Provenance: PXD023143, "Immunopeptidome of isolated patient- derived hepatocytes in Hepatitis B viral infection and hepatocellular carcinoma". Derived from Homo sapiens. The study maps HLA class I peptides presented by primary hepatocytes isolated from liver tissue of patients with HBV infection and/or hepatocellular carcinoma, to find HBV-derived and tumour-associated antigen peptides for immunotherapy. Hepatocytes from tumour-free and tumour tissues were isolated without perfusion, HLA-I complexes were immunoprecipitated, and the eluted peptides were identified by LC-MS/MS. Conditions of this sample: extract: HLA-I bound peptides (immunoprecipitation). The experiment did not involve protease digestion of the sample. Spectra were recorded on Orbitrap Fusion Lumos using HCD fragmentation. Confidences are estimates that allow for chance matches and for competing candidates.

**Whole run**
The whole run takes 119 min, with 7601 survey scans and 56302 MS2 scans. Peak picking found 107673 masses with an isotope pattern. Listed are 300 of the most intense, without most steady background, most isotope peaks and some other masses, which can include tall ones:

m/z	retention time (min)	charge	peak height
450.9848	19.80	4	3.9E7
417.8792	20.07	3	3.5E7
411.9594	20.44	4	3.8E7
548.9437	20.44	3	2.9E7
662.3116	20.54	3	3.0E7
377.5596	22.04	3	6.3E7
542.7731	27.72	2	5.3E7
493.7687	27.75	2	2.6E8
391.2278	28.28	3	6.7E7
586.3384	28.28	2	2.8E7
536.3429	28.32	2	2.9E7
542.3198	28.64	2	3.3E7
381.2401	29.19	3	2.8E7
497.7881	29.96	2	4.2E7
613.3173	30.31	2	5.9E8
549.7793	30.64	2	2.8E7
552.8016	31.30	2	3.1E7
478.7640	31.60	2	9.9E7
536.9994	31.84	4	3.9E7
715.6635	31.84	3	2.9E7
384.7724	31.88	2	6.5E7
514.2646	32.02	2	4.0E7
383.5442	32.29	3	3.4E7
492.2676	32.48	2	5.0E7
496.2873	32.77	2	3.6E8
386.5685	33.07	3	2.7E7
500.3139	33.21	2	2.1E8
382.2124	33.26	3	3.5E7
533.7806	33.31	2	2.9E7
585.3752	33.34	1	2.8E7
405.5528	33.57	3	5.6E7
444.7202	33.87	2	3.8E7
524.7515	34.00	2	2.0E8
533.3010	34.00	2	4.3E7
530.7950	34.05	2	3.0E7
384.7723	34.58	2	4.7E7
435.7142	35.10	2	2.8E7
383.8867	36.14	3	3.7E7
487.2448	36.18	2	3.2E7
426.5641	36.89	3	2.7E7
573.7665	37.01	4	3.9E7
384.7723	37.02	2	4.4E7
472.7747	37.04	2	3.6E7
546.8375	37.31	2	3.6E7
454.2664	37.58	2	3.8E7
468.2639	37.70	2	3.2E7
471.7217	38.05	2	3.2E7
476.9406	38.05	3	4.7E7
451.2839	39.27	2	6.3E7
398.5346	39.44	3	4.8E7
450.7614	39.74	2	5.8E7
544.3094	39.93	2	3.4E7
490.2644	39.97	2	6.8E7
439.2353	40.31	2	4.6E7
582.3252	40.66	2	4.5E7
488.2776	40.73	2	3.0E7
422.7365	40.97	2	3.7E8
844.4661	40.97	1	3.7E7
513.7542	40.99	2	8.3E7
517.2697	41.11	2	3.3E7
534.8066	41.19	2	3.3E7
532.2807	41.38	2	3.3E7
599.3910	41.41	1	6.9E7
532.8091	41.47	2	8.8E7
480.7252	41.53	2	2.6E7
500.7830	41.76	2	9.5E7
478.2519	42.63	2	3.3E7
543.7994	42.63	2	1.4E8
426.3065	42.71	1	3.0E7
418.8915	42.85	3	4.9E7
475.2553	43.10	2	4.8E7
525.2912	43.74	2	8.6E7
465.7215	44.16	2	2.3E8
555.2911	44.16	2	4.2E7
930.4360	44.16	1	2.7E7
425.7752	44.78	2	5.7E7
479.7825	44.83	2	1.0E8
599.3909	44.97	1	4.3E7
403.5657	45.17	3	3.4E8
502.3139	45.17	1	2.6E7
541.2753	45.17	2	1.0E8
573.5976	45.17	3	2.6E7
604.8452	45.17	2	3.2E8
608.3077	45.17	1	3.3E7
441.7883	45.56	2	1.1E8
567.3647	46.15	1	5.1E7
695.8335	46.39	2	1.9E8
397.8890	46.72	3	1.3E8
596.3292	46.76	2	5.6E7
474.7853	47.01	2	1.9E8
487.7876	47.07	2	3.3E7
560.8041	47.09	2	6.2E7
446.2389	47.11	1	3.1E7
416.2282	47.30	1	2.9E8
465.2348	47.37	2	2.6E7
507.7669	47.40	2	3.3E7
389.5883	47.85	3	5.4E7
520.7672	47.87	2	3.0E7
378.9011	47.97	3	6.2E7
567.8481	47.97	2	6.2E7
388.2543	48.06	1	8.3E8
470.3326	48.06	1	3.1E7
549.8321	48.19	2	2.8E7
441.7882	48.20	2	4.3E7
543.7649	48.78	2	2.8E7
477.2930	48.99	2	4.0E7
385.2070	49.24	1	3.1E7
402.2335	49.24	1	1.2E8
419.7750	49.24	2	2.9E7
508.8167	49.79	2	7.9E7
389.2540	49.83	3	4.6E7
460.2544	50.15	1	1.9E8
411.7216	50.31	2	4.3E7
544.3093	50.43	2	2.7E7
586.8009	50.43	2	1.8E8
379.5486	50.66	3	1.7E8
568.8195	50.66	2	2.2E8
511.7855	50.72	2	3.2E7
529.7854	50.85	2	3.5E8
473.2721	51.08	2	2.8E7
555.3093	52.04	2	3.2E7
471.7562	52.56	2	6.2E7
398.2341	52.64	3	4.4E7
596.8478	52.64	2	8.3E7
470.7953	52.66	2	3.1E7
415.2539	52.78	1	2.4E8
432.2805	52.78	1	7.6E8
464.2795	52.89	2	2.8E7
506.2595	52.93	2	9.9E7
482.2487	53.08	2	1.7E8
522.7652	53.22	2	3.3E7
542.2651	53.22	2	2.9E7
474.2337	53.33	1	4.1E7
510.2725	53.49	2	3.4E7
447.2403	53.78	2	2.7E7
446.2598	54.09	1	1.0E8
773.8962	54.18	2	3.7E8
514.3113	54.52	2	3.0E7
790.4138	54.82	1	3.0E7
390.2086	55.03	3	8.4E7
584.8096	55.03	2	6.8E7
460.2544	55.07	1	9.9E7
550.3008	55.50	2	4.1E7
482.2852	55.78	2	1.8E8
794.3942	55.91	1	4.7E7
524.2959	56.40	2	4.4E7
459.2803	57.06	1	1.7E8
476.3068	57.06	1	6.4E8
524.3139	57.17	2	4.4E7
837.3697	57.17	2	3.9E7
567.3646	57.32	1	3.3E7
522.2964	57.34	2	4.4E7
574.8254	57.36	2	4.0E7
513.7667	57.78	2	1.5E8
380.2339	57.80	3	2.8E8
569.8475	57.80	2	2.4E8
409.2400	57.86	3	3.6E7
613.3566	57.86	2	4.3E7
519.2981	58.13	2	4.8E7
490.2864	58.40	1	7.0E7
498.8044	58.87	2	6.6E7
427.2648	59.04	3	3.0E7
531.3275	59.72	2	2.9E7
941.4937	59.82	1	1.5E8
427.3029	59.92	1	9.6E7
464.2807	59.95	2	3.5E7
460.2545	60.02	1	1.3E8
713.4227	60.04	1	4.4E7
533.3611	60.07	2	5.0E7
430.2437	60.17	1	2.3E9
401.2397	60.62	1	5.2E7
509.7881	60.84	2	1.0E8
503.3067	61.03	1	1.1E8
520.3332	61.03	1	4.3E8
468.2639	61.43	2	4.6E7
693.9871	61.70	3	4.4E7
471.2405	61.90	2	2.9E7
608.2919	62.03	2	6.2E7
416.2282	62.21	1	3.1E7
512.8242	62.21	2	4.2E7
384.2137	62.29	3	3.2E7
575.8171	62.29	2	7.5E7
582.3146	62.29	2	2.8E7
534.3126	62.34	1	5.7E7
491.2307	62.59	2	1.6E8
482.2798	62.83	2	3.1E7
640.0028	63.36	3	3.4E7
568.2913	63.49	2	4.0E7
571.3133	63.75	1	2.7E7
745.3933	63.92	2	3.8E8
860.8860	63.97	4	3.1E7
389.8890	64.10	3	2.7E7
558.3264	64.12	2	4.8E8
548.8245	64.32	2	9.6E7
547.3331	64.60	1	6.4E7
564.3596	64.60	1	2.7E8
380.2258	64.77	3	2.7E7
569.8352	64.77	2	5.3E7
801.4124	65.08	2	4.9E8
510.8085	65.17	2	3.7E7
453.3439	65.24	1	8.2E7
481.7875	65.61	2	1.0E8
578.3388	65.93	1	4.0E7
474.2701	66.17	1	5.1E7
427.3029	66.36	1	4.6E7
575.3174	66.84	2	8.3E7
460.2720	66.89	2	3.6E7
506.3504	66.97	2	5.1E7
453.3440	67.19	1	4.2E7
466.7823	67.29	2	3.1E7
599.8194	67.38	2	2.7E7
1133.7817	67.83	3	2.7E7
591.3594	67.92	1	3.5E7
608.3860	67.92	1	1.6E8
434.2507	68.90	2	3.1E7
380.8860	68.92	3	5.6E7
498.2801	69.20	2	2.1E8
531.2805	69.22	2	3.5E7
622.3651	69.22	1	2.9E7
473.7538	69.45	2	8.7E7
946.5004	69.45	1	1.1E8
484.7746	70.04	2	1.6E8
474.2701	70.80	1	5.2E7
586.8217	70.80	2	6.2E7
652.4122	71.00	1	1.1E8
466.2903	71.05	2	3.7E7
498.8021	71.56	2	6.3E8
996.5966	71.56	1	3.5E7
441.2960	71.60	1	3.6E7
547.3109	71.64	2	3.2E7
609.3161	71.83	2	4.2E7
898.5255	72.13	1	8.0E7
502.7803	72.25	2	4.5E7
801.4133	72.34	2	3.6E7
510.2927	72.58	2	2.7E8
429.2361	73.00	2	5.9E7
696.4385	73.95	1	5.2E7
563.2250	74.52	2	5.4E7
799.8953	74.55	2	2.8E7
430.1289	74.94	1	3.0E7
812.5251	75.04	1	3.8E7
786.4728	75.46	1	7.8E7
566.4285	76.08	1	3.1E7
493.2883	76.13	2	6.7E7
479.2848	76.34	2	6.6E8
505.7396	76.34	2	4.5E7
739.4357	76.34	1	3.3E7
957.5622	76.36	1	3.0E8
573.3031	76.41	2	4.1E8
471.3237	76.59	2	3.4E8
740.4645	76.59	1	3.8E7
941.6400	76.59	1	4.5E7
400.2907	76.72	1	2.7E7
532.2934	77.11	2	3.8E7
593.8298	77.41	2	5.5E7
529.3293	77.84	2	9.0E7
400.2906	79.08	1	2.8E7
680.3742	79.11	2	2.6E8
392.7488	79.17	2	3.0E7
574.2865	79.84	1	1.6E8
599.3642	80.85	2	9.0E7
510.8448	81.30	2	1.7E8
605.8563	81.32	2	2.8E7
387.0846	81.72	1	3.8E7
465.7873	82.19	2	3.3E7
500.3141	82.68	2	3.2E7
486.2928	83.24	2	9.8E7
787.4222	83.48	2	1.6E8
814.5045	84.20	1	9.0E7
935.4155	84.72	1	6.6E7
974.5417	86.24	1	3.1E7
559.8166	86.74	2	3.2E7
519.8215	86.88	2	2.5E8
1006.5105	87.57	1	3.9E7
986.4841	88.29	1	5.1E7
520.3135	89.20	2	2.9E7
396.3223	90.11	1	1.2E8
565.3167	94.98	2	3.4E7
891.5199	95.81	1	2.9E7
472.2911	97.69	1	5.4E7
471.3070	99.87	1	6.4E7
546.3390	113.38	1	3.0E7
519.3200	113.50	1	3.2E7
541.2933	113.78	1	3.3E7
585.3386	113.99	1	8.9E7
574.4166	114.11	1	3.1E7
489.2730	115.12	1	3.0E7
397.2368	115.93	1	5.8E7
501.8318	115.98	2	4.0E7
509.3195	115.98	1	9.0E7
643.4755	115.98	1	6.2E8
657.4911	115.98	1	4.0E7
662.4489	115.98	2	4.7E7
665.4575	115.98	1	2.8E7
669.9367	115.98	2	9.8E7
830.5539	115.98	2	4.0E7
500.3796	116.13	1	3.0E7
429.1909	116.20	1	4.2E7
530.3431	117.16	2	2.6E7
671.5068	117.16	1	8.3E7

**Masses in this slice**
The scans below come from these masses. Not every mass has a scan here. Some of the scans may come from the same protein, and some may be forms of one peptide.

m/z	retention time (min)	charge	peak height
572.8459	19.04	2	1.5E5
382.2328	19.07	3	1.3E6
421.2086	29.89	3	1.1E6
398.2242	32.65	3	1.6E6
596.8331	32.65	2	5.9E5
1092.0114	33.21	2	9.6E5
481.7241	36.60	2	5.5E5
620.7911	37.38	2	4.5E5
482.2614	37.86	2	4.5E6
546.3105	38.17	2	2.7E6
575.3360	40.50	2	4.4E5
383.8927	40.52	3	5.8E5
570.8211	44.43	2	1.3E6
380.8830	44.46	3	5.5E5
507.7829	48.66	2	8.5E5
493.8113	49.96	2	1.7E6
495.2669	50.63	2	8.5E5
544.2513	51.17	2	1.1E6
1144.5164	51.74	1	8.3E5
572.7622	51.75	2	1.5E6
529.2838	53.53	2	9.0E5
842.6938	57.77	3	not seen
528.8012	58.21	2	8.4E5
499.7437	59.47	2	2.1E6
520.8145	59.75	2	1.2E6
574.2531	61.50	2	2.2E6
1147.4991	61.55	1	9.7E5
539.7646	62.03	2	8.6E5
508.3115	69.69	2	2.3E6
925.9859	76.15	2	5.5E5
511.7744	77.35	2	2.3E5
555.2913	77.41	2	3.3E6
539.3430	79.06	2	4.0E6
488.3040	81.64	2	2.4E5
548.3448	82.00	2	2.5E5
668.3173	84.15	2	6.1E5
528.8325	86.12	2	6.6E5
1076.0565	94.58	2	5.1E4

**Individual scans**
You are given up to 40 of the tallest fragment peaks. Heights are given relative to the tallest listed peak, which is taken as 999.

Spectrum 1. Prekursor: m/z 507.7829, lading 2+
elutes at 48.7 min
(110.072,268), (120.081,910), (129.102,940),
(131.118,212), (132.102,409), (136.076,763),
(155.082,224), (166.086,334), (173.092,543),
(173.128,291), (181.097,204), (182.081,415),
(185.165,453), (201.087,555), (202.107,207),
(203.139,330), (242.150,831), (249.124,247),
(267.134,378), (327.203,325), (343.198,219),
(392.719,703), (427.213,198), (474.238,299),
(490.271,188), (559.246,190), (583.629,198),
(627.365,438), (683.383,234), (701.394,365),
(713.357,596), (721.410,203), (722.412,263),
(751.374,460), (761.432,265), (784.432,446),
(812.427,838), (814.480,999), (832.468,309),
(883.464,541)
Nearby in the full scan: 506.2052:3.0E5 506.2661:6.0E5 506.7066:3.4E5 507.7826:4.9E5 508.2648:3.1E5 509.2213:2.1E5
Proposed peptide: AELERNVAL - 99%
Source protein: Pericentrin (PCNT, O95613)
Explained peaks: 132.102: y1; 173.092: a2; 201.087: b2; 203.139: y2; 683.383: y6-H2O; 701.394: y6; 713.357: b6; 784.432: a7; 812.427: b7; 814.480: y7; 883.464: b8

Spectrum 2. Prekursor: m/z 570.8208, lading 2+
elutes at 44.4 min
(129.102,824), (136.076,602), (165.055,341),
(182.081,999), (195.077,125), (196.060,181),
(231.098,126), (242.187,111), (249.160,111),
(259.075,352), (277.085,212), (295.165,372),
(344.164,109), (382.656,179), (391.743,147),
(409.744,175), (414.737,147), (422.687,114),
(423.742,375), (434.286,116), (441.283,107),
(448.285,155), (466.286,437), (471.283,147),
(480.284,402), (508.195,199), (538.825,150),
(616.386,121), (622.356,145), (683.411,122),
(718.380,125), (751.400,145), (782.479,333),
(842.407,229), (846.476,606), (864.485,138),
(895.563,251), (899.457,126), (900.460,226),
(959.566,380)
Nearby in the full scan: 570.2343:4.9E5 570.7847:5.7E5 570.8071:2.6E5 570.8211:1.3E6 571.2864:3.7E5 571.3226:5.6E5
Proposed peptide: KLKVM[Oxidation]TELY - 95%
Source protein: Melanoma inhibitory activity protein 2 (MIA2, Q96PC5) (or a close relative)
Explained peaks: 136.076: imm(Y); 182.081: y1; 231.098: int TE; 242.187: b2; 295.165: y2; 414.737: b7-H2O^2+; 423.742: b7^2+; 471.283: b8-H2O^2+; 480.284: b8^2+; 538.825: precursor-CH4SO^2+; 616.386: b5; 782.479: b7-CH4SO; 846.476: b7; 895.563: b8-CH4SO; 899.457: y7; 959.566: b8

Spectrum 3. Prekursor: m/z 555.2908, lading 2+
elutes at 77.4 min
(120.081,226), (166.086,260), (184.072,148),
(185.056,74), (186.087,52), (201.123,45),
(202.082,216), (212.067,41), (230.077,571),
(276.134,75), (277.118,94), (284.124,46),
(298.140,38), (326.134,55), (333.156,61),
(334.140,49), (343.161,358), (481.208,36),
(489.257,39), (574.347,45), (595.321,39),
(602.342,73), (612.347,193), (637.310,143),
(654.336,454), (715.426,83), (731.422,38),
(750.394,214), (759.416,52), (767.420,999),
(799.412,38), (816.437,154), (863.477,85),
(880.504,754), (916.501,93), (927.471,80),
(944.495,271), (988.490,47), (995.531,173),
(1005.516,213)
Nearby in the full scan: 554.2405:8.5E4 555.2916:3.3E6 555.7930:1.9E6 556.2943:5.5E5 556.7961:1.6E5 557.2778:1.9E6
Proposed peptide: NDLLRFGQF - 99%
Source protein: WD repeat and FYVE domain-containing protein 3 (WDFY3, Q8IZQ1)
Explained peaks: 120.081: imm(F); 166.086: y1; 186.087: int GQ; 202.082: a2; 212.067: b2-H2O; 230.077: b2; 276.134: y2-H2O; 277.118: y2-NH3; 326.134: b3-NH3; 333.156: y3-H2O; 334.140: y3-NH3; 343.161: b3; 481.208: y4-NH3; 489.257: int RFGQ; 595.321: b5-NH3; 612.347: b5; 637.310: y5-NH3; 654.336: y5; 731.422: a6; 750.394: y6-NH3; 759.416: b6; 767.420: y6; 799.412: b7-NH3; 816.437: b7; 863.477: y7-NH3; 880.504: y7; 916.501: a8; 927.471: b8-NH3; 944.495: b8; 995.531: y8

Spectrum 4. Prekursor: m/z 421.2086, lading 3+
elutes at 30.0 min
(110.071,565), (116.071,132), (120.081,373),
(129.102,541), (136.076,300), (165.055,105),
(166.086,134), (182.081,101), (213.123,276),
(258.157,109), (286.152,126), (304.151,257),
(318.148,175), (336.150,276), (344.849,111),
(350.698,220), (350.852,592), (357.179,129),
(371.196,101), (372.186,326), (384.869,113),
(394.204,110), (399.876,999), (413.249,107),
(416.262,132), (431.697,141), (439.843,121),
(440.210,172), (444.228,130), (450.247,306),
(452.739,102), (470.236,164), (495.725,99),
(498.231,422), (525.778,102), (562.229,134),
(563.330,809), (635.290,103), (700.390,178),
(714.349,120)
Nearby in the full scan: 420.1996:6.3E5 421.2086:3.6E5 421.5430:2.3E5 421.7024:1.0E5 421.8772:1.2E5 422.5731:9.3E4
Proposed peptide: REM[Oxidation]EHLRQF - 99%
Source protein: LETM1 domain-containing protein 1 (LETMD1, Q6P1Q0)
Explained peaks: 110.071: imm(H); 120.081: imm(F); 166.086: y1; 258.157: a2; 286.152: b2; 350.698: y5^2+; 399.876: precursor-CH4SO^3+; 450.247: y3; 498.231: b4-CH4SO; 562.229: b4; 563.330: y4; 635.290: b5-CH4SO; 700.390: y5

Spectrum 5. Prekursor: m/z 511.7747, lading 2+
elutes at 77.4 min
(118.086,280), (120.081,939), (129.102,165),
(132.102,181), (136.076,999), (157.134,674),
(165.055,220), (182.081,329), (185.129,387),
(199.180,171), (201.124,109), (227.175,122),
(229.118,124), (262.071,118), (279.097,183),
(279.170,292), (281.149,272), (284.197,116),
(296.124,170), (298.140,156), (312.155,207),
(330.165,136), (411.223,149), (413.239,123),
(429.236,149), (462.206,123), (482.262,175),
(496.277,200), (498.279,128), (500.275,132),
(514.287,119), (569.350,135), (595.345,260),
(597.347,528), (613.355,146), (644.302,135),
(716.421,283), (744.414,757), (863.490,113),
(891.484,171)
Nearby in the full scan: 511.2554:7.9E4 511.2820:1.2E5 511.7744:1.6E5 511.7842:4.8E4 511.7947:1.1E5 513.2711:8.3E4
Proposed peptide: ALVESLEYV - 99%
Source protein: Midasin (MDN1, Q9NU22)
Explained peaks: 118.086: y1; 136.076: imm(Y); 157.134: a2; 185.129: b2; 281.149: y2; 284.197: b3; 312.155: int ESL-H2O; 330.165: int ESL; 413.239: b4; 429.236: int LVES; 482.262: b5-H2O; 500.275: b5; 595.345: b6-H2O; 613.355: b6

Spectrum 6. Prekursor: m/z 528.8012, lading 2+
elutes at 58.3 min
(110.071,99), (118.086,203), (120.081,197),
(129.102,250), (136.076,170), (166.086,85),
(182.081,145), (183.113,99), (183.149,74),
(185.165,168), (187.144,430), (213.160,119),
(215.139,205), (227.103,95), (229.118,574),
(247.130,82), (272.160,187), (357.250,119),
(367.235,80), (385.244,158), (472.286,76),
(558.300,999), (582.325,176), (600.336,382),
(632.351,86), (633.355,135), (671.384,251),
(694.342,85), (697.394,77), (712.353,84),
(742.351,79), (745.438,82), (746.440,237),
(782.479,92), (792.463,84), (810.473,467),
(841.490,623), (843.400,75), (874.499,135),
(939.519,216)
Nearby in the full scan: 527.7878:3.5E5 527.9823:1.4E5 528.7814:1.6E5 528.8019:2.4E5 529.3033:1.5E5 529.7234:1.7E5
Proposed peptide: KVLDGSPIEV - 90%
Source protein: APOBEC1 complementation factor (A1CF, Q9NQ94)
Explained peaks: 118.086: y1; 229.118: y2-H2O; 247.130: y2; 582.325: b6-H2O; 600.336: b6; 697.394: b7; 782.479: a8; 792.463: b8-H2O; 810.473: b8; 939.519: b9

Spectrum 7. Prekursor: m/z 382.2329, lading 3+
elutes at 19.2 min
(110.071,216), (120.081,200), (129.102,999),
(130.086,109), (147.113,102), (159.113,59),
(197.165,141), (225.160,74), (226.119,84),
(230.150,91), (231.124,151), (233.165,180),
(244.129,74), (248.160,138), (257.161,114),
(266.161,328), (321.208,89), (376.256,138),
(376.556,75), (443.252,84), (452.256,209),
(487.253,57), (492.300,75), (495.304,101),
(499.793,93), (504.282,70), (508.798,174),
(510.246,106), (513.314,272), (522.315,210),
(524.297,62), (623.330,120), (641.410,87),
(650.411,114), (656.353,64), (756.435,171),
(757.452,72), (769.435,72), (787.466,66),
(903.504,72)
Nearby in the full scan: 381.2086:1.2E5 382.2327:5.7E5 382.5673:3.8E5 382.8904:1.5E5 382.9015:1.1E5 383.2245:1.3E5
Proposed peptide: KLFDKHKTK - 99%
Source protein: Diacylglycerol O-acyltransferase 2 (DGAT2, Q96PD7)
Explained peaks: 110.071: imm(H); 120.081: imm(F); 129.102: y1-H2O; 130.086: y1-NH3; 147.113: y1; 225.160: b2-NH3; 230.150: y2-H2O; 244.129: b4-NH3^2+; 248.160: y2; 257.161: y4^2+; 266.161: int KH; 321.208: y5^2+; 376.256: y3; 376.556: precursor-NH3^3+; 443.252: y7-H2O^2+; 452.256: y7^2+; 487.253: b4-NH3; 495.304: y4-H2O; 499.793: b8^2+; 504.282: b4; 508.798: y8^2+; 513.314: y4; 641.410: y5; 756.435: y6; 769.435: b6; 903.504: y7

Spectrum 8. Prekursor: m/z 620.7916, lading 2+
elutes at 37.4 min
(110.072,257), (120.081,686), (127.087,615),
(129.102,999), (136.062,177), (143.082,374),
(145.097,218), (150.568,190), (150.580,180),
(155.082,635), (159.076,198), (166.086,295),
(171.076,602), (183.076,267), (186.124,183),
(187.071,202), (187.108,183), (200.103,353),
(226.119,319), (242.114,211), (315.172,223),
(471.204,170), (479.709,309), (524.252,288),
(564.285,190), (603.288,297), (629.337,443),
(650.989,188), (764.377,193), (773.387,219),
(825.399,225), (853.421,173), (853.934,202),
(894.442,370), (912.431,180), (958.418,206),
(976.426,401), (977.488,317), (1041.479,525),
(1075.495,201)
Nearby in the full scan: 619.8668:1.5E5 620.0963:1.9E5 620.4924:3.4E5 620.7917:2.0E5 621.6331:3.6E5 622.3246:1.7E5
Proposed peptide: AQM[Oxidation]NQRGSSVF - 90%
Source protein: 5-aminolevulinate synthase, non-specific, mitochondrial (ALAS1, P13196)
Explained peaks: 120.081: imm(F); 166.086: y1; 183.076: b2-NH3; 200.103: b2; 479.709: b9-H2O^2+; 825.399: b8-CH4SO; 894.442: y8; 912.431: b9-CH4SO; 958.418: b9-H2O; 976.426: b9; 1041.479: y9; 1075.495: b10

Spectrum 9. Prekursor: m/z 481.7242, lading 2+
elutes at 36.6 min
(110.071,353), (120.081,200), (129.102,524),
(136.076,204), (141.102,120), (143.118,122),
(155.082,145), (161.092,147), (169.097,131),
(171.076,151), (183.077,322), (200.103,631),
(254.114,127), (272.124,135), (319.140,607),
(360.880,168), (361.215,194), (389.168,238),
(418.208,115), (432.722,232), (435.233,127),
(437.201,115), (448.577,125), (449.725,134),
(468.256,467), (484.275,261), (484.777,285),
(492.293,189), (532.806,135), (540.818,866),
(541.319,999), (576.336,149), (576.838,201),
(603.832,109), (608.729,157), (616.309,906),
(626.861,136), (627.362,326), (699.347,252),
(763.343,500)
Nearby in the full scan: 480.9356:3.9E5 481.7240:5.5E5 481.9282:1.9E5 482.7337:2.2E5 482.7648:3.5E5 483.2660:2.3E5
Proposed peptide: AQM[Oxidation]PTVHY - 99%
Source protein: Actin-like protein 6A (ACTL6A, O96019) (or a close relative)
Explained peaks: 110.071: imm(H); 136.076: imm(Y); 183.077: b2-NH3; 200.103: b2; 319.140: y2; 418.208: y3; 435.233: int PTVH; 437.201: y7-H2O^2+; 449.725: precursor-CH4SO^2+; 616.309: y5; 699.347: y6-CH4SO; 763.343: y6

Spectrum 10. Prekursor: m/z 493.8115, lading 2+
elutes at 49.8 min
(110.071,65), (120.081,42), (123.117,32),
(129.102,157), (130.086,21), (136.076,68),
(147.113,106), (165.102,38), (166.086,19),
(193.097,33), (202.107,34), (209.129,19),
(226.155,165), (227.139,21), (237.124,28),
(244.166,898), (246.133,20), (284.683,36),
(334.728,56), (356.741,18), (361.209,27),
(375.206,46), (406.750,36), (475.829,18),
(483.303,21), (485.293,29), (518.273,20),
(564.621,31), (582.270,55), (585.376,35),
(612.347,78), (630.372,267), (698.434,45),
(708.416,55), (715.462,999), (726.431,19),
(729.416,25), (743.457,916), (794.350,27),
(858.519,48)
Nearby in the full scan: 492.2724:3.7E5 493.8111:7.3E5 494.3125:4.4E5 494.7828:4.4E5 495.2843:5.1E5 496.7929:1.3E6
Proposed peptide: RLFVGGIPK - 90%
Source protein: APOBEC1 complementation factor (A1CF, Q9NQ94)
Explained peaks: 120.081: imm(F); 129.102: y1-H2O; 130.086: y1-NH3; 147.113: y1; 226.155: y2-H2O; 227.139: y2-NH3; 244.166: y2; 485.293: precursor-NH3^2+; 630.372: b6; 715.462: a7; 726.431: b7-NH3; 743.457: b7

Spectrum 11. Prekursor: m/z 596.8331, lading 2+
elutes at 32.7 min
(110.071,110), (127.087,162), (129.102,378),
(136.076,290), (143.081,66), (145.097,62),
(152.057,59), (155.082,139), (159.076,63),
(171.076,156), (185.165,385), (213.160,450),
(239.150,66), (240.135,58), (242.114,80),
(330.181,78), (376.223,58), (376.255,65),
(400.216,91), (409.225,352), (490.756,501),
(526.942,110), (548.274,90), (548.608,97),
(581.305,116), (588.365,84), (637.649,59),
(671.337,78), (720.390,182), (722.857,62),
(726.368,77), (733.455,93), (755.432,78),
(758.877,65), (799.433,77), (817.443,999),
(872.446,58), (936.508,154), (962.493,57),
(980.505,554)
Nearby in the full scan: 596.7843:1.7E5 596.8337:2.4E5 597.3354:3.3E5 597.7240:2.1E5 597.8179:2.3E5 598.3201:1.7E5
Proposed peptide: IVYPSAADKTK - 90%
Source protein: APOBEC1 complementation factor (A1CF, Q9NQ94)
Explained peaks: 129.102: y1-H2O; 136.076: imm(Y); 143.081: int AA; 159.076: int SA; 185.165: a2; 213.160: b2; 376.223: b3; 376.255: y3; 400.216: y8-H2O^2+; 409.225: y8^2+; 490.756: y9^2+; 720.390: y7; 799.433: y8-H2O; 817.443: y8; 962.493: y9-H2O; 980.505: y9

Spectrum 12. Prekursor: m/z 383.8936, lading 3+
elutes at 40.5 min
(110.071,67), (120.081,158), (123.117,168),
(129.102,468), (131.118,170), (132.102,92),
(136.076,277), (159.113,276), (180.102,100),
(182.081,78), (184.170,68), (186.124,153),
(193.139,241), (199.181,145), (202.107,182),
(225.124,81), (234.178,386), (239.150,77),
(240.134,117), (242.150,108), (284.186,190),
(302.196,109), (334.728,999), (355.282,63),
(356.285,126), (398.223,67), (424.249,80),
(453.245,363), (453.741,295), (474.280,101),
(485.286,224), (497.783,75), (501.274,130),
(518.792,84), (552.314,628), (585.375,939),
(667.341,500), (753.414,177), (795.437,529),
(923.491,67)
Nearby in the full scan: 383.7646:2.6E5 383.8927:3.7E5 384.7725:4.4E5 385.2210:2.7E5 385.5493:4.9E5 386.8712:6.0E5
Proposed peptide: ILQKDTRLY - 99%
Source protein: Eukaryotic translation initiation factor 2 subunit 2 (EIF2S2, P20042)
Explained peaks: 136.076: imm(Y); 182.081: y1; 199.181: a2; 398.223: y6^2+; 453.245: y7-H2O^2+; 453.741: y7-NH3^2+; 501.274: int KDTR; 518.792: y8^2+; 552.314: y4; 667.341: y5; 795.437: y6; 923.491: y7

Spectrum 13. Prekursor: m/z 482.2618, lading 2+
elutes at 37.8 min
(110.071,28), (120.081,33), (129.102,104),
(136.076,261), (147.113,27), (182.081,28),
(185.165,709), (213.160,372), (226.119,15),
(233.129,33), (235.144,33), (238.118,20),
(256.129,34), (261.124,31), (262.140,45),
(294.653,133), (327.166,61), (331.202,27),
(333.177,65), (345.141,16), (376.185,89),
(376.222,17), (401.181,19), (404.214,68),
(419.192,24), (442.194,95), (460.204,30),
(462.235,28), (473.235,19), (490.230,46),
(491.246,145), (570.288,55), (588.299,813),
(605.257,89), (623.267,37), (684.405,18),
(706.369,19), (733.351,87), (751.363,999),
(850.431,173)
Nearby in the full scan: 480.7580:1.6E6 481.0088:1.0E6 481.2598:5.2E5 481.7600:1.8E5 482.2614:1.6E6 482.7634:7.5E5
Compared with scan 11, the neutral mass is about 229.14 Da lighter. The peaks in common include that scan's b2 and b3. Moved by the same mass, divided by the ion's charge: scan 11's y3 to 147.113 (y1 here), y7 to 491.246 (y5 here), y8 to 588.299 (y6 here), y8^2+ to 294.653 (y6^2+ here), y9 to 751.363 (y7 here).
Proposed peptide: IVYPSAADK - 99%
Source protein: APOBEC1 complementation factor (A1CF, Q9NQ94)
Explained peaks: 129.102: y1-H2O; 136.076: imm(Y); 147.113: y1; 185.165: a2; 213.160: b2; 233.129: int YP-CO; 238.118: int PSA-H2O; 256.129: int PSA; 261.124: int YP; 262.140: y2; 294.653: y6^2+; 327.166: int PSAA; 333.177: y3; 345.141: int SAAD; 376.185: y7^2+; 376.222: b3; 404.214: y4; 419.192: int YPSA; 442.194: int PSAAD; 473.235: y5-H2O; 491.246: y5; 570.288: y6-H2O; 588.299: y6; 733.351: y7-H2O; 751.363: y7; 850.431: y8

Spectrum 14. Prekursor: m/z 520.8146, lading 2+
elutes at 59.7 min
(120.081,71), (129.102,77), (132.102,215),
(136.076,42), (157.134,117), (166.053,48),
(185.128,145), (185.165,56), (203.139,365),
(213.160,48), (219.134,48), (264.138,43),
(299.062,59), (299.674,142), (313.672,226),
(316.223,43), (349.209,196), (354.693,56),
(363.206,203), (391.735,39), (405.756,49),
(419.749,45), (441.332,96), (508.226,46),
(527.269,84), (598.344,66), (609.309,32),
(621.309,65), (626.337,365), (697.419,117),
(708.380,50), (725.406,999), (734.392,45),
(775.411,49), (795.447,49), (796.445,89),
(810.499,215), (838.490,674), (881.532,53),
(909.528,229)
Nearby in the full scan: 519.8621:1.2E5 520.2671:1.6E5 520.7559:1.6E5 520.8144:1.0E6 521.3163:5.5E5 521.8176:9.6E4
Proposed peptide: NQRQVVIAL - 99%
Source protein: Splicing factor 3B subunit 3 (SF3B3, Q15393)
Explained peaks: 132.102: y1; 185.128: y2-H2O; 185.165: int VI-CO; 203.139: y2; 213.160: int VI; 264.138: b4^2+; 313.672: b5^2+; 316.223: y3; 354.693: b6-NH3^2+; 363.206: b6^2+; 419.749: b7^2+; 527.269: b4; 598.344: a5; 609.309: b5-NH3; 626.337: b5; 708.380: b6-NH3; 725.406: b6; 810.499: a7; 838.490: b7; 881.532: a8; 909.528: b8

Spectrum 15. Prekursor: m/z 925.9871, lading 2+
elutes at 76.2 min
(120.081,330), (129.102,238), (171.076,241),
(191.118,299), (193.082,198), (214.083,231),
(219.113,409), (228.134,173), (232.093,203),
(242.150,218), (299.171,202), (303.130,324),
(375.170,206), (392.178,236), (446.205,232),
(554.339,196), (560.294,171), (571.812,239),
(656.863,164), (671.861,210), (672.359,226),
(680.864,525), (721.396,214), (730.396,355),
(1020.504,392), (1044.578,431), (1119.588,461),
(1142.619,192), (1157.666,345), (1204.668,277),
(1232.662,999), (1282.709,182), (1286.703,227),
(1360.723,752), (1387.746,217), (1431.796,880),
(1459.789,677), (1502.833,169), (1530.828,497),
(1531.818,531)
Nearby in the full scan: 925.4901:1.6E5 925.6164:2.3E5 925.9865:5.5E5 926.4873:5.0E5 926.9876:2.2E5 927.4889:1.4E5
Proposed peptide: no peptide assigned

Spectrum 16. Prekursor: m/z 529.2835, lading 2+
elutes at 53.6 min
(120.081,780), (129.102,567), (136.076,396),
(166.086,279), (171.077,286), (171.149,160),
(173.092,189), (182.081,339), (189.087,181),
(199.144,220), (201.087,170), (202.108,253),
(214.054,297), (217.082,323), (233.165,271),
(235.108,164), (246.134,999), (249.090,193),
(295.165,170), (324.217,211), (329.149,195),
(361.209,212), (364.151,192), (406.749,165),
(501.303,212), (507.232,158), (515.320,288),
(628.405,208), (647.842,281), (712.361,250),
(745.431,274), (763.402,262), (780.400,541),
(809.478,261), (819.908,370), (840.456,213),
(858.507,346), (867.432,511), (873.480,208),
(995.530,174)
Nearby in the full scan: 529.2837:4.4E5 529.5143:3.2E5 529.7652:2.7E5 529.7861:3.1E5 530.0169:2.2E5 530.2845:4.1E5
Proposed peptide: TM[Oxidation]SSVKILY - 90%
Source protein: APOBEC1 complementation factor (A1CF, Q9NQ94)
Explained peaks: 136.076: imm(Y); 182.081: y1; 249.090: b2; 295.165: y2; 763.402: b7; 809.478: y7

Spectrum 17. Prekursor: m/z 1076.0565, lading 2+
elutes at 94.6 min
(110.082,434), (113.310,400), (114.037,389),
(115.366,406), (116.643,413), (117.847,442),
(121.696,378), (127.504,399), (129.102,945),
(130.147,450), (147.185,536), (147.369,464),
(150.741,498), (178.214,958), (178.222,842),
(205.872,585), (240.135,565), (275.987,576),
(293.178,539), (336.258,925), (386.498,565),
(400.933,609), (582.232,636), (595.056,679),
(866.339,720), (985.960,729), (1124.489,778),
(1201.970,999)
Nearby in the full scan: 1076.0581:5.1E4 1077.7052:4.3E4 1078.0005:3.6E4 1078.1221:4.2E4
Proposed peptide: no peptide assigned

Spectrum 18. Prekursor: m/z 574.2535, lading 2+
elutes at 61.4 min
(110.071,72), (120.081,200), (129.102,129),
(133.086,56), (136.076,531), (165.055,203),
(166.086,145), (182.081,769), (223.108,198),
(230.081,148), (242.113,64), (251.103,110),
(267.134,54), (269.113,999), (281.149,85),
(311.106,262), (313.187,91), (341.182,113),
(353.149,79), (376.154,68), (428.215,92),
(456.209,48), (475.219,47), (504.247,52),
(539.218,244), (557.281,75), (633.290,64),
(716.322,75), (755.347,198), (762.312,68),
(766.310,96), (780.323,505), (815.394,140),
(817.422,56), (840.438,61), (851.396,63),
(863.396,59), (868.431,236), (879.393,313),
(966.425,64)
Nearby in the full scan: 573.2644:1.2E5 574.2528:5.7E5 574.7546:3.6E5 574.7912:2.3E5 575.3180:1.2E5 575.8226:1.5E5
Proposed peptide: YM[Oxidation]IDPSGVSY - 99%
Source protein: Proteasome subunit alpha type-3 (PSMA3, P25788)
Explained peaks: 136.076: imm(Y); 182.081: y1; 242.113: int PSG; 251.103: y2-H2O; 269.113: y2; 311.106: b2; 341.182: int PSGV; 376.154: int M[Oxidation]ID; 428.215: int PSGVS; 475.219: b4-CH4SO; 539.218: b4; 716.322: b7-CH4SO; 762.312: b7-H2O; 780.323: b7; 815.394: b8-CH4SO; 851.396: a8; 879.393: b8; 966.425: b9

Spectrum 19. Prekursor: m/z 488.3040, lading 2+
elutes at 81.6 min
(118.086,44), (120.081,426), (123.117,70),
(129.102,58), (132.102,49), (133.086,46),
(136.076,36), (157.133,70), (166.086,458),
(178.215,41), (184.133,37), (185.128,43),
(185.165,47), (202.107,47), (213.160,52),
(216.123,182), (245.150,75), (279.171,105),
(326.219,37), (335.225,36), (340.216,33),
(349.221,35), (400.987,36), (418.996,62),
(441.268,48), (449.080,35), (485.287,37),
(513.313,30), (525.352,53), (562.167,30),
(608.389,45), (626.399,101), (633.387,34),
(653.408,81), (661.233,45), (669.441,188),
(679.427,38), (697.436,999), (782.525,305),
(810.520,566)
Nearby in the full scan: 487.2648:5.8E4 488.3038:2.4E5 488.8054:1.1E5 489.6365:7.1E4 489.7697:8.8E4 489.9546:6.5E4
Proposed peptide: ALRALTALF - 99%
Source protein: Ataxin-10 (ATXN10, Q9UBB4)
Explained peaks: 120.081: imm(F); 157.133: a2; 166.086: y1; 185.128: b2; 279.171: y2; 340.216: b7-H2O^2+; 349.221: b7^2+; 525.352: b5; 608.389: b6-H2O; 626.399: b6; 669.441: a7; 679.427: b7-H2O; 697.436: b7; 782.525: a8; 810.520: b8

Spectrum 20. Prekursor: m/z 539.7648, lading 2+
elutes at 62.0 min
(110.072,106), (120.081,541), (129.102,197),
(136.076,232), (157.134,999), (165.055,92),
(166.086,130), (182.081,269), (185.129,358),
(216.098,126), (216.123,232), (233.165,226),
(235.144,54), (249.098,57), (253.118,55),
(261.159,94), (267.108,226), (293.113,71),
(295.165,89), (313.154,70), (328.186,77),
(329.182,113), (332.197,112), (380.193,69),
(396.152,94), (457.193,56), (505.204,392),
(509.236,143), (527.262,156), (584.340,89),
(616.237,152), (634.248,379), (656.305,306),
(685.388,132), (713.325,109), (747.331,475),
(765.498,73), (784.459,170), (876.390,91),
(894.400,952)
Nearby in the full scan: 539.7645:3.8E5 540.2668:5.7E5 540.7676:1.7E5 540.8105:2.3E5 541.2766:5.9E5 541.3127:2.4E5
Proposed peptide: ALFLEHEGY - 99%
Source protein: Pantothenate kinase 1 (PANK1, Q8TE04) (or a close relative)
Explained peaks: 110.072: imm(H); 120.081: imm(F); 136.076: imm(Y); 157.134: a2; 182.081: y1; 185.129: b2; 233.165: int LF-CO; 249.098: int EH-H2O; 261.159: int LF; 267.108: int EH; 332.197: b3; 380.193: int LEH; 396.152: int EHE; 505.204: y4; 509.236: int LEHE; 527.262: int FLEH; 616.237: y5-H2O; 634.248: y5; 747.331: y6; 876.390: y7-H2O; 894.400: y7

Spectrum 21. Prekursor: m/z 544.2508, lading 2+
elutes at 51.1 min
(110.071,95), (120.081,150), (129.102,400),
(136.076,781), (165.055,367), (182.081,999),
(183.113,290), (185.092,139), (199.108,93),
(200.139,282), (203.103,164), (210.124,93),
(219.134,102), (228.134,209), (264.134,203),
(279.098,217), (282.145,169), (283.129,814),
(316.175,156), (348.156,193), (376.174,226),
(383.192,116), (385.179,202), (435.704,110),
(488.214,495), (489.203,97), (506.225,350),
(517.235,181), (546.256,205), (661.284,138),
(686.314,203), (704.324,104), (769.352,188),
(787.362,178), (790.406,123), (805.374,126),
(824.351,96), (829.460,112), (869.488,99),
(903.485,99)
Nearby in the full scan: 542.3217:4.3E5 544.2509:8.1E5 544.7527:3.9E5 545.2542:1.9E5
Proposed peptide: QVYDPTTTY - 99%
Source protein: APOBEC1 complementation factor (A1CF, Q9NQ94)
Explained peaks: 136.076: imm(Y); 182.081: y1; 185.092: int TT-H2O; 199.108: int PT; 200.139: a2; 203.103: int TT; 210.124: b2-H2O; 228.134: b2; 279.098: int YD; 283.129: y2; 488.214: b4-H2O; 489.203: b4-NH3; 506.225: b4; 686.314: b6-H2O; 704.324: b6; 787.362: b7-H2O; 805.374: b7

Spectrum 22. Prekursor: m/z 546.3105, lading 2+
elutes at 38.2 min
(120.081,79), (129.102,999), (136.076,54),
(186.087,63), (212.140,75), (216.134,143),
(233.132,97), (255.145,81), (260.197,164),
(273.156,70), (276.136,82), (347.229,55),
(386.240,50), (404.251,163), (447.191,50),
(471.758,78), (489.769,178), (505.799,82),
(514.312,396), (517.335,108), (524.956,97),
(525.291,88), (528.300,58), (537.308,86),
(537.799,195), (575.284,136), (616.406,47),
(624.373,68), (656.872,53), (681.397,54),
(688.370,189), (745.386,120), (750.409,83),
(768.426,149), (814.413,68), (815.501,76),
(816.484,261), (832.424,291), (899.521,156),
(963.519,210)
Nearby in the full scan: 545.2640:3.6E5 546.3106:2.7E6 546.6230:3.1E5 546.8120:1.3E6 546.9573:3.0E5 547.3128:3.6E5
Proposed peptide: KM[Oxidation]AEVIGSKL - 99%
Source protein: Midasin (MDN1, Q9NU22)
Explained peaks: 212.140: b2-CH4SO; 216.134: int SK; 255.145: int GSK-H2O; 260.197: y2; 273.156: int GSK; 276.136: b2; 347.229: y3; 386.240: y4-H2O; 404.251: y4; 447.191: int M[Oxidation]AEV; 471.758: b9-H2O^2+; 514.312: precursor-CH4SO^2+; 517.335: y5; 537.308: precursor-H2O^2+; 537.799: precursor-NH3^2+; 575.284: b5; 616.406: y6; 624.373: b6-CH4SO; 681.397: b7-CH4SO; 688.370: b6; 745.386: b7; 768.426: b8-CH4SO; 814.413: b8-H2O; 816.484: y8; 832.424: b8; 899.521: y9-CH4SO; 963.519: y9

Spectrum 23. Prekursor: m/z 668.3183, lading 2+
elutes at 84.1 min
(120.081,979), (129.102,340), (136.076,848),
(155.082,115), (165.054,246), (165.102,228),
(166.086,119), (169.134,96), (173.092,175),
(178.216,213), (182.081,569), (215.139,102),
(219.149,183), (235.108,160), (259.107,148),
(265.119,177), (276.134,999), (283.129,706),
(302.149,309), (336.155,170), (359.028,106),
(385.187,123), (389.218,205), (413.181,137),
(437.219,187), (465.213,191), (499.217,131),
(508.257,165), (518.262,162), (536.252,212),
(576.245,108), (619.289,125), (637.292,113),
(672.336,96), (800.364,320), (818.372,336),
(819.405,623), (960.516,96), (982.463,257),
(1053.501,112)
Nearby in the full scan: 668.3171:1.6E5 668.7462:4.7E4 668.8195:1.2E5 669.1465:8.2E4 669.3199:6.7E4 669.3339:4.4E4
Proposed peptide: FQIEPGFYATY - 99%
Source protein: Melanoma inhibitory activity protein 2 (MIA2, Q96PC5)
Explained peaks: 120.081: imm(F); 136.076: imm(Y); 155.082: int PG; 173.092: int AT; 182.081: y1; 235.108: int YA; 259.107: b2-NH3; 265.119: y2-H2O; 276.134: b2; 283.129: y2; 302.149: int PGF; 336.155: y3-H2O; 389.218: b3; 465.213: int PGFY; 499.217: y4-H2O; 518.262: b4; 536.252: int PGFYA; 672.336: b6; 800.364: y7-H2O; 818.372: y7; 819.405: b7; 982.463: b8; 1053.501: b9

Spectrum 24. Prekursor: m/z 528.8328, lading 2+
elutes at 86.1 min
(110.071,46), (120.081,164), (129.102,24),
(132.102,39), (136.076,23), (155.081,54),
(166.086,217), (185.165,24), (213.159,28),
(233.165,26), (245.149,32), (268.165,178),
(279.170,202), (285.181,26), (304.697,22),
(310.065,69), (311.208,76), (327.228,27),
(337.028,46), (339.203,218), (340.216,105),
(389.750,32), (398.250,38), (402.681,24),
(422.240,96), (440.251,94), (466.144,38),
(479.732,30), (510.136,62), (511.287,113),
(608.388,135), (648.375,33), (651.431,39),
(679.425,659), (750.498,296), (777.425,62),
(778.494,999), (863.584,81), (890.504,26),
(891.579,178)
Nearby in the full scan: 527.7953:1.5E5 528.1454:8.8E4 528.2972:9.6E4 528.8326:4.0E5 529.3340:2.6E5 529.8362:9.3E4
Proposed peptide: RQIPLAVLF - 99%
Source protein: Anion exchange protein 2 (SLC4A2, P04920)
Explained peaks: 120.081: imm(F); 166.086: y1; 185.165: int VL-CO; 213.159: int VL; 279.170: y2; 304.697: b5^2+; 339.203: int QIP; 340.216: b6^2+; 389.750: b7^2+; 398.250: b3; 608.388: b5; 651.431: a6; 679.425: b6; 750.498: a7; 778.494: b7; 863.584: a8; 891.579: b8

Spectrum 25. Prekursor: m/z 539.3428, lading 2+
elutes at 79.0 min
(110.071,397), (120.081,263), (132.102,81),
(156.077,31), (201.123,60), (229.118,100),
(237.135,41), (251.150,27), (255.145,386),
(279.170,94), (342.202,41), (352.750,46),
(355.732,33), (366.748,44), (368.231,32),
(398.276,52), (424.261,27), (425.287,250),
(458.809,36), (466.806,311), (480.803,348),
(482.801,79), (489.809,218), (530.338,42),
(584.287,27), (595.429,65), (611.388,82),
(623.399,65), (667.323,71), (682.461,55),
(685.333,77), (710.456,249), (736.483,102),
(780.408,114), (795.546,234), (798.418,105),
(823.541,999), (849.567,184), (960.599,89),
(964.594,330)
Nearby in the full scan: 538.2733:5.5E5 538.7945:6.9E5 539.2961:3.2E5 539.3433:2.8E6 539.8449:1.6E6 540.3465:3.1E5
Proposed peptide: IDLLRVIHV - 99%
Source protein: Ataxin-10 (ATXN10, Q9UBB4)
Explained peaks: 110.071: imm(H); 201.123: a2; 229.118: b2; 237.135: y2-H2O; 251.150: int IH; 255.145: y2; 342.202: b3; 355.732: b6^2+; 368.231: y3; 425.287: y7^2+; 480.803: b8^2+; 482.801: y8^2+; 530.338: precursor-H2O^2+; 611.388: b5; 623.399: y5; 682.461: a6; 710.456: b6; 736.483: y6; 795.546: a7; 823.541: b7; 849.567: y7; 960.599: b8; 964.594: y8

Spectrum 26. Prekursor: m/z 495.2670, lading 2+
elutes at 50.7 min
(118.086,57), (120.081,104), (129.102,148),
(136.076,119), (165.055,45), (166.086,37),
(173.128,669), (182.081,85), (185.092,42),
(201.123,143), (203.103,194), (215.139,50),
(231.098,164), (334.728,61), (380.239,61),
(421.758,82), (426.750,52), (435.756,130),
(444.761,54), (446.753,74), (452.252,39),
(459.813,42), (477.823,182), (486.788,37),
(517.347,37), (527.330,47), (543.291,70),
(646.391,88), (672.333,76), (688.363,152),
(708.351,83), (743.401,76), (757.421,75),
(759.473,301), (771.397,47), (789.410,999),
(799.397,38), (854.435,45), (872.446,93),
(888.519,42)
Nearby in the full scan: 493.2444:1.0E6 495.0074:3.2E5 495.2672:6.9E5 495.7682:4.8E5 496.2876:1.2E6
Proposed peptide: unknown

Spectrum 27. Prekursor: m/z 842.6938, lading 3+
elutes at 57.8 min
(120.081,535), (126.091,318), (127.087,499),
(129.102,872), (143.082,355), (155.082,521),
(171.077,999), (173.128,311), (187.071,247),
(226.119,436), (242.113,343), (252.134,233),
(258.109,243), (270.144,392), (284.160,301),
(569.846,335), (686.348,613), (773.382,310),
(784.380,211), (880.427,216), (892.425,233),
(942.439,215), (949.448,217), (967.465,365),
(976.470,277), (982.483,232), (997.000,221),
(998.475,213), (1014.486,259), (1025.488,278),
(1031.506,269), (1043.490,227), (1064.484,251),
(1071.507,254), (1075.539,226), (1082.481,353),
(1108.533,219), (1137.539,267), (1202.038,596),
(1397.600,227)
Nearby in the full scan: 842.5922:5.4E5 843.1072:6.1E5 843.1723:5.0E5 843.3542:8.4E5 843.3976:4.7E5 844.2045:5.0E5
Proposed peptide: none found

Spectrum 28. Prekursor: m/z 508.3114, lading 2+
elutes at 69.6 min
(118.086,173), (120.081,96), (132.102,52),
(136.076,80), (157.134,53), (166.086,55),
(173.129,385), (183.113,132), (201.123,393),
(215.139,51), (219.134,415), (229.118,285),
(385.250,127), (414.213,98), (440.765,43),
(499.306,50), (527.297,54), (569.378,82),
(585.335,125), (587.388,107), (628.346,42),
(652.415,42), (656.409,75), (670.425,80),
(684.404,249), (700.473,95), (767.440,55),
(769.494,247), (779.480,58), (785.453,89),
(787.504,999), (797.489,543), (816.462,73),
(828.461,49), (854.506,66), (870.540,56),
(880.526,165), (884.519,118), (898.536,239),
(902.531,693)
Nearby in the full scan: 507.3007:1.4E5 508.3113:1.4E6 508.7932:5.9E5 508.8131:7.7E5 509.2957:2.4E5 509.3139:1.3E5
Proposed peptide: LDSLRVLTV - 99%
Source protein: WD repeat and FYVE domain-containing protein 3 (WDFY3, Q8IZQ1)
Explained peaks: 118.086: y1; 201.123: a2; 215.139: int LT; 219.134: y2; 229.118: b2; 385.250: y7-H2O^2+; 440.765: b8-H2O^2+; 499.306: precursor-H2O^2+; 569.378: y5-H2O; 585.335: b5; 587.388: y5; 656.409: a6; 684.404: b6; 700.473: y6; 769.494: y7-H2O; 779.480: b7-H2O; 787.504: y7; 797.489: b7; 870.540: a8; 880.526: b8-H2O; 884.519: y8-H2O; 898.536: b8; 902.531: y8

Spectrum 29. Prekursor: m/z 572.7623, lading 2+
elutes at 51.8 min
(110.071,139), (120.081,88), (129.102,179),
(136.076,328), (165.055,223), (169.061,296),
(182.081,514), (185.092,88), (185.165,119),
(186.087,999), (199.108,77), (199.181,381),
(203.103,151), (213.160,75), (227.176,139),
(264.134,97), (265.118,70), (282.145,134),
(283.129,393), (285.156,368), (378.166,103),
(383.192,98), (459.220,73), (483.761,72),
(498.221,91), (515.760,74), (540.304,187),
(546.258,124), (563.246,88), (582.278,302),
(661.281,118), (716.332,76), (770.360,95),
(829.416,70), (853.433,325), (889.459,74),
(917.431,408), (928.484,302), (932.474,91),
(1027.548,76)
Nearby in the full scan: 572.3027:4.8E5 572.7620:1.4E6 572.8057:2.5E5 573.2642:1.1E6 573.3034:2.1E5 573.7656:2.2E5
Relative to scan 21, this peptide measures about 57.02 Da heavier. Shared peaks include scan 21's y1 and y2. Shifted by that mass: scan 21's b2 to 285.156 (b3 here), b4 to 563.246 (b5 here).
Proposed peptide: GQVYDPTTTY - 99%
Source protein: APOBEC1 complementation factor (A1CF, Q9NQ94)
Explained peaks: 136.076: imm(Y); 169.061: b2-NH3; 182.081: y1; 185.092: int TT-H2O; 186.087: b2; 199.108: int PT; 203.103: int TT; 265.118: y2-H2O; 283.129: y2; 285.156: b3; 378.166: int VYD; 563.246: b5; 582.278: y5

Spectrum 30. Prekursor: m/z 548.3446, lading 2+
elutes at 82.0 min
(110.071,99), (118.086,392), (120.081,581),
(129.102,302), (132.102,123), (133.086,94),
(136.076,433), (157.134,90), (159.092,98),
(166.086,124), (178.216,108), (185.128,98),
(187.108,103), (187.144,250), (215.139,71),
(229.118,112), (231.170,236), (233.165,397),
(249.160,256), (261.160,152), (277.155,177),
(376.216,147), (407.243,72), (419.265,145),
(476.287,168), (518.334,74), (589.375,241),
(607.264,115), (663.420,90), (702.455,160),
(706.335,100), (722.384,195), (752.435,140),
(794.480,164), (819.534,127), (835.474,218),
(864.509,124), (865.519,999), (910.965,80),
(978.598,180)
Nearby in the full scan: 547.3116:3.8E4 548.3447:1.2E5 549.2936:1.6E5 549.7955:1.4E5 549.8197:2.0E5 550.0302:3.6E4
Proposed peptide: YLIKYIAIV - 99%
Source protein: RNA polymerase II elongation factor ELL2 (ELL2, O00472)
Explained peaks: 118.086: y1; 136.076: imm(Y); 231.170: y2; 249.160: a2; 277.155: b2; 476.287: int KYIA; 518.334: b4; 794.480: b6; 819.534: y7; 865.519: b7; 978.598: b8

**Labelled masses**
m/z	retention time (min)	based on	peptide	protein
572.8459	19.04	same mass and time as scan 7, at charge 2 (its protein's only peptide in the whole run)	KLFDKHKTK	DGAT2 (rests on one peptide)
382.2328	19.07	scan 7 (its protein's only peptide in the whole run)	KLFDKHKTK	DGAT2 (rests on one peptide)
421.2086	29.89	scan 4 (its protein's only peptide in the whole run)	REM[Oxidation]EHLRQF	LETMD1 (rests on one peptide)
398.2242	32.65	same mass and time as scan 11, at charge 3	IVYPSAADKTK	A1CF
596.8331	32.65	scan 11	IVYPSAADKTK	A1CF
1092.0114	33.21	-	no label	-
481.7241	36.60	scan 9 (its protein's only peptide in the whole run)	AQM[Oxidation]PTVHY	ACTL6A (or a close relative) (rests on one peptide)
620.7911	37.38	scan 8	AQM[Oxidation]NQRGSSVF	ALAS1
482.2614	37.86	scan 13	IVYPSAADK	A1CF
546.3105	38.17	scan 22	KM[Oxidation]AEVIGSKL	MDN1
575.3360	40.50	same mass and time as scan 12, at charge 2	ILQKDTRLY	EIF2S2
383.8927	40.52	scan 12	ILQKDTRLY	EIF2S2
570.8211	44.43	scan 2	KLKVM[Oxidation]TELY	MIA2 (or a close relative)
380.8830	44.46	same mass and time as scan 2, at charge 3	KLKVM[Oxidation]TELY	MIA2 (or a close relative)
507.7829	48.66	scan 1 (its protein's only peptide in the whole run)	AELERNVAL	PCNT (rests on one peptide)
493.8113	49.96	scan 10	RLFVGGIPK	A1CF
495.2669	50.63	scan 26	no label	-
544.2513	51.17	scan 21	QVYDPTTTY	A1CF
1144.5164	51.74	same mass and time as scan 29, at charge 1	GQVYDPTTTY	A1CF
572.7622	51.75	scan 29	GQVYDPTTTY	A1CF
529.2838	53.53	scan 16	TM[Oxidation]SSVKILY	A1CF
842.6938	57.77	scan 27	no label	-
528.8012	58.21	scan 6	KVLDGSPIEV	A1CF
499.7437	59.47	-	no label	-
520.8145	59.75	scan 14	NQRQVVIAL	SF3B3
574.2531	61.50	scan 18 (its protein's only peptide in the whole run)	YM[Oxidation]IDPSGVSY	PSMA3 (rests on one peptide)
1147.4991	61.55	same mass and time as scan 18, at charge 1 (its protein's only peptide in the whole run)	YM[Oxidation]IDPSGVSY	PSMA3 (rests on one peptide)
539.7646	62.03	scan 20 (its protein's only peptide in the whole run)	ALFLEHEGY	PANK1 (or a close relative) (rests on one peptide)
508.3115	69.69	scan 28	LDSLRVLTV	WDFY3
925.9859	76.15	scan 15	no label	-
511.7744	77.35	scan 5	ALVESLEYV	MDN1
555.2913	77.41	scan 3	NDLLRFGQF	WDFY3
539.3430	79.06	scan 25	IDLLRVIHV	ATXN10
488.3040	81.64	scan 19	ALRALTALF	ATXN10
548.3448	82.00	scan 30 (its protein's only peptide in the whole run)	YLIKYIAIV	ELL2 (rests on one peptide)
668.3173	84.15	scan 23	FQIEPGFYATY	MIA2
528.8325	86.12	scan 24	RQIPLAVLF	SLC4A2
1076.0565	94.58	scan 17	no label	-

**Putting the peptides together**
- Scans 2 and 23: 2 peptides of Melanoma inhibitory activity protein 2 (MIA2, Q96PC5). These scans cover residues 159-169 and 989-997 of its 1412 residues. 1 of the peptides could also come from a close relative.
- Scans 3 and 28: 2 peptides of WD repeat and FYVE domain-containing protein 3 (WDFY3, Q8IZQ1). These scans cover residues 1581-1589 and 2117-2125 of its 3526 residues.
- Scans 5 and 22: 2 peptides of Midasin (MDN1, Q9NU22). These scans cover residues 592-601 and 4458-4466 of its 5596 residues.
- Scans 6, 10, 11, 13, 16, 21 and 29: 7 peptides of APOBEC1 complementation factor (A1CF, Q9NQ94). These scans cover residues 137-145, 167-177, 226-234, 289-298 and 332-341 of its 594 residues.
- Scans 19 and 25: 2 peptides of Ataxin-10 (ATXN10, Q9UBB4). These scans cover residues 25-33 and 334-342 of its 475 residues.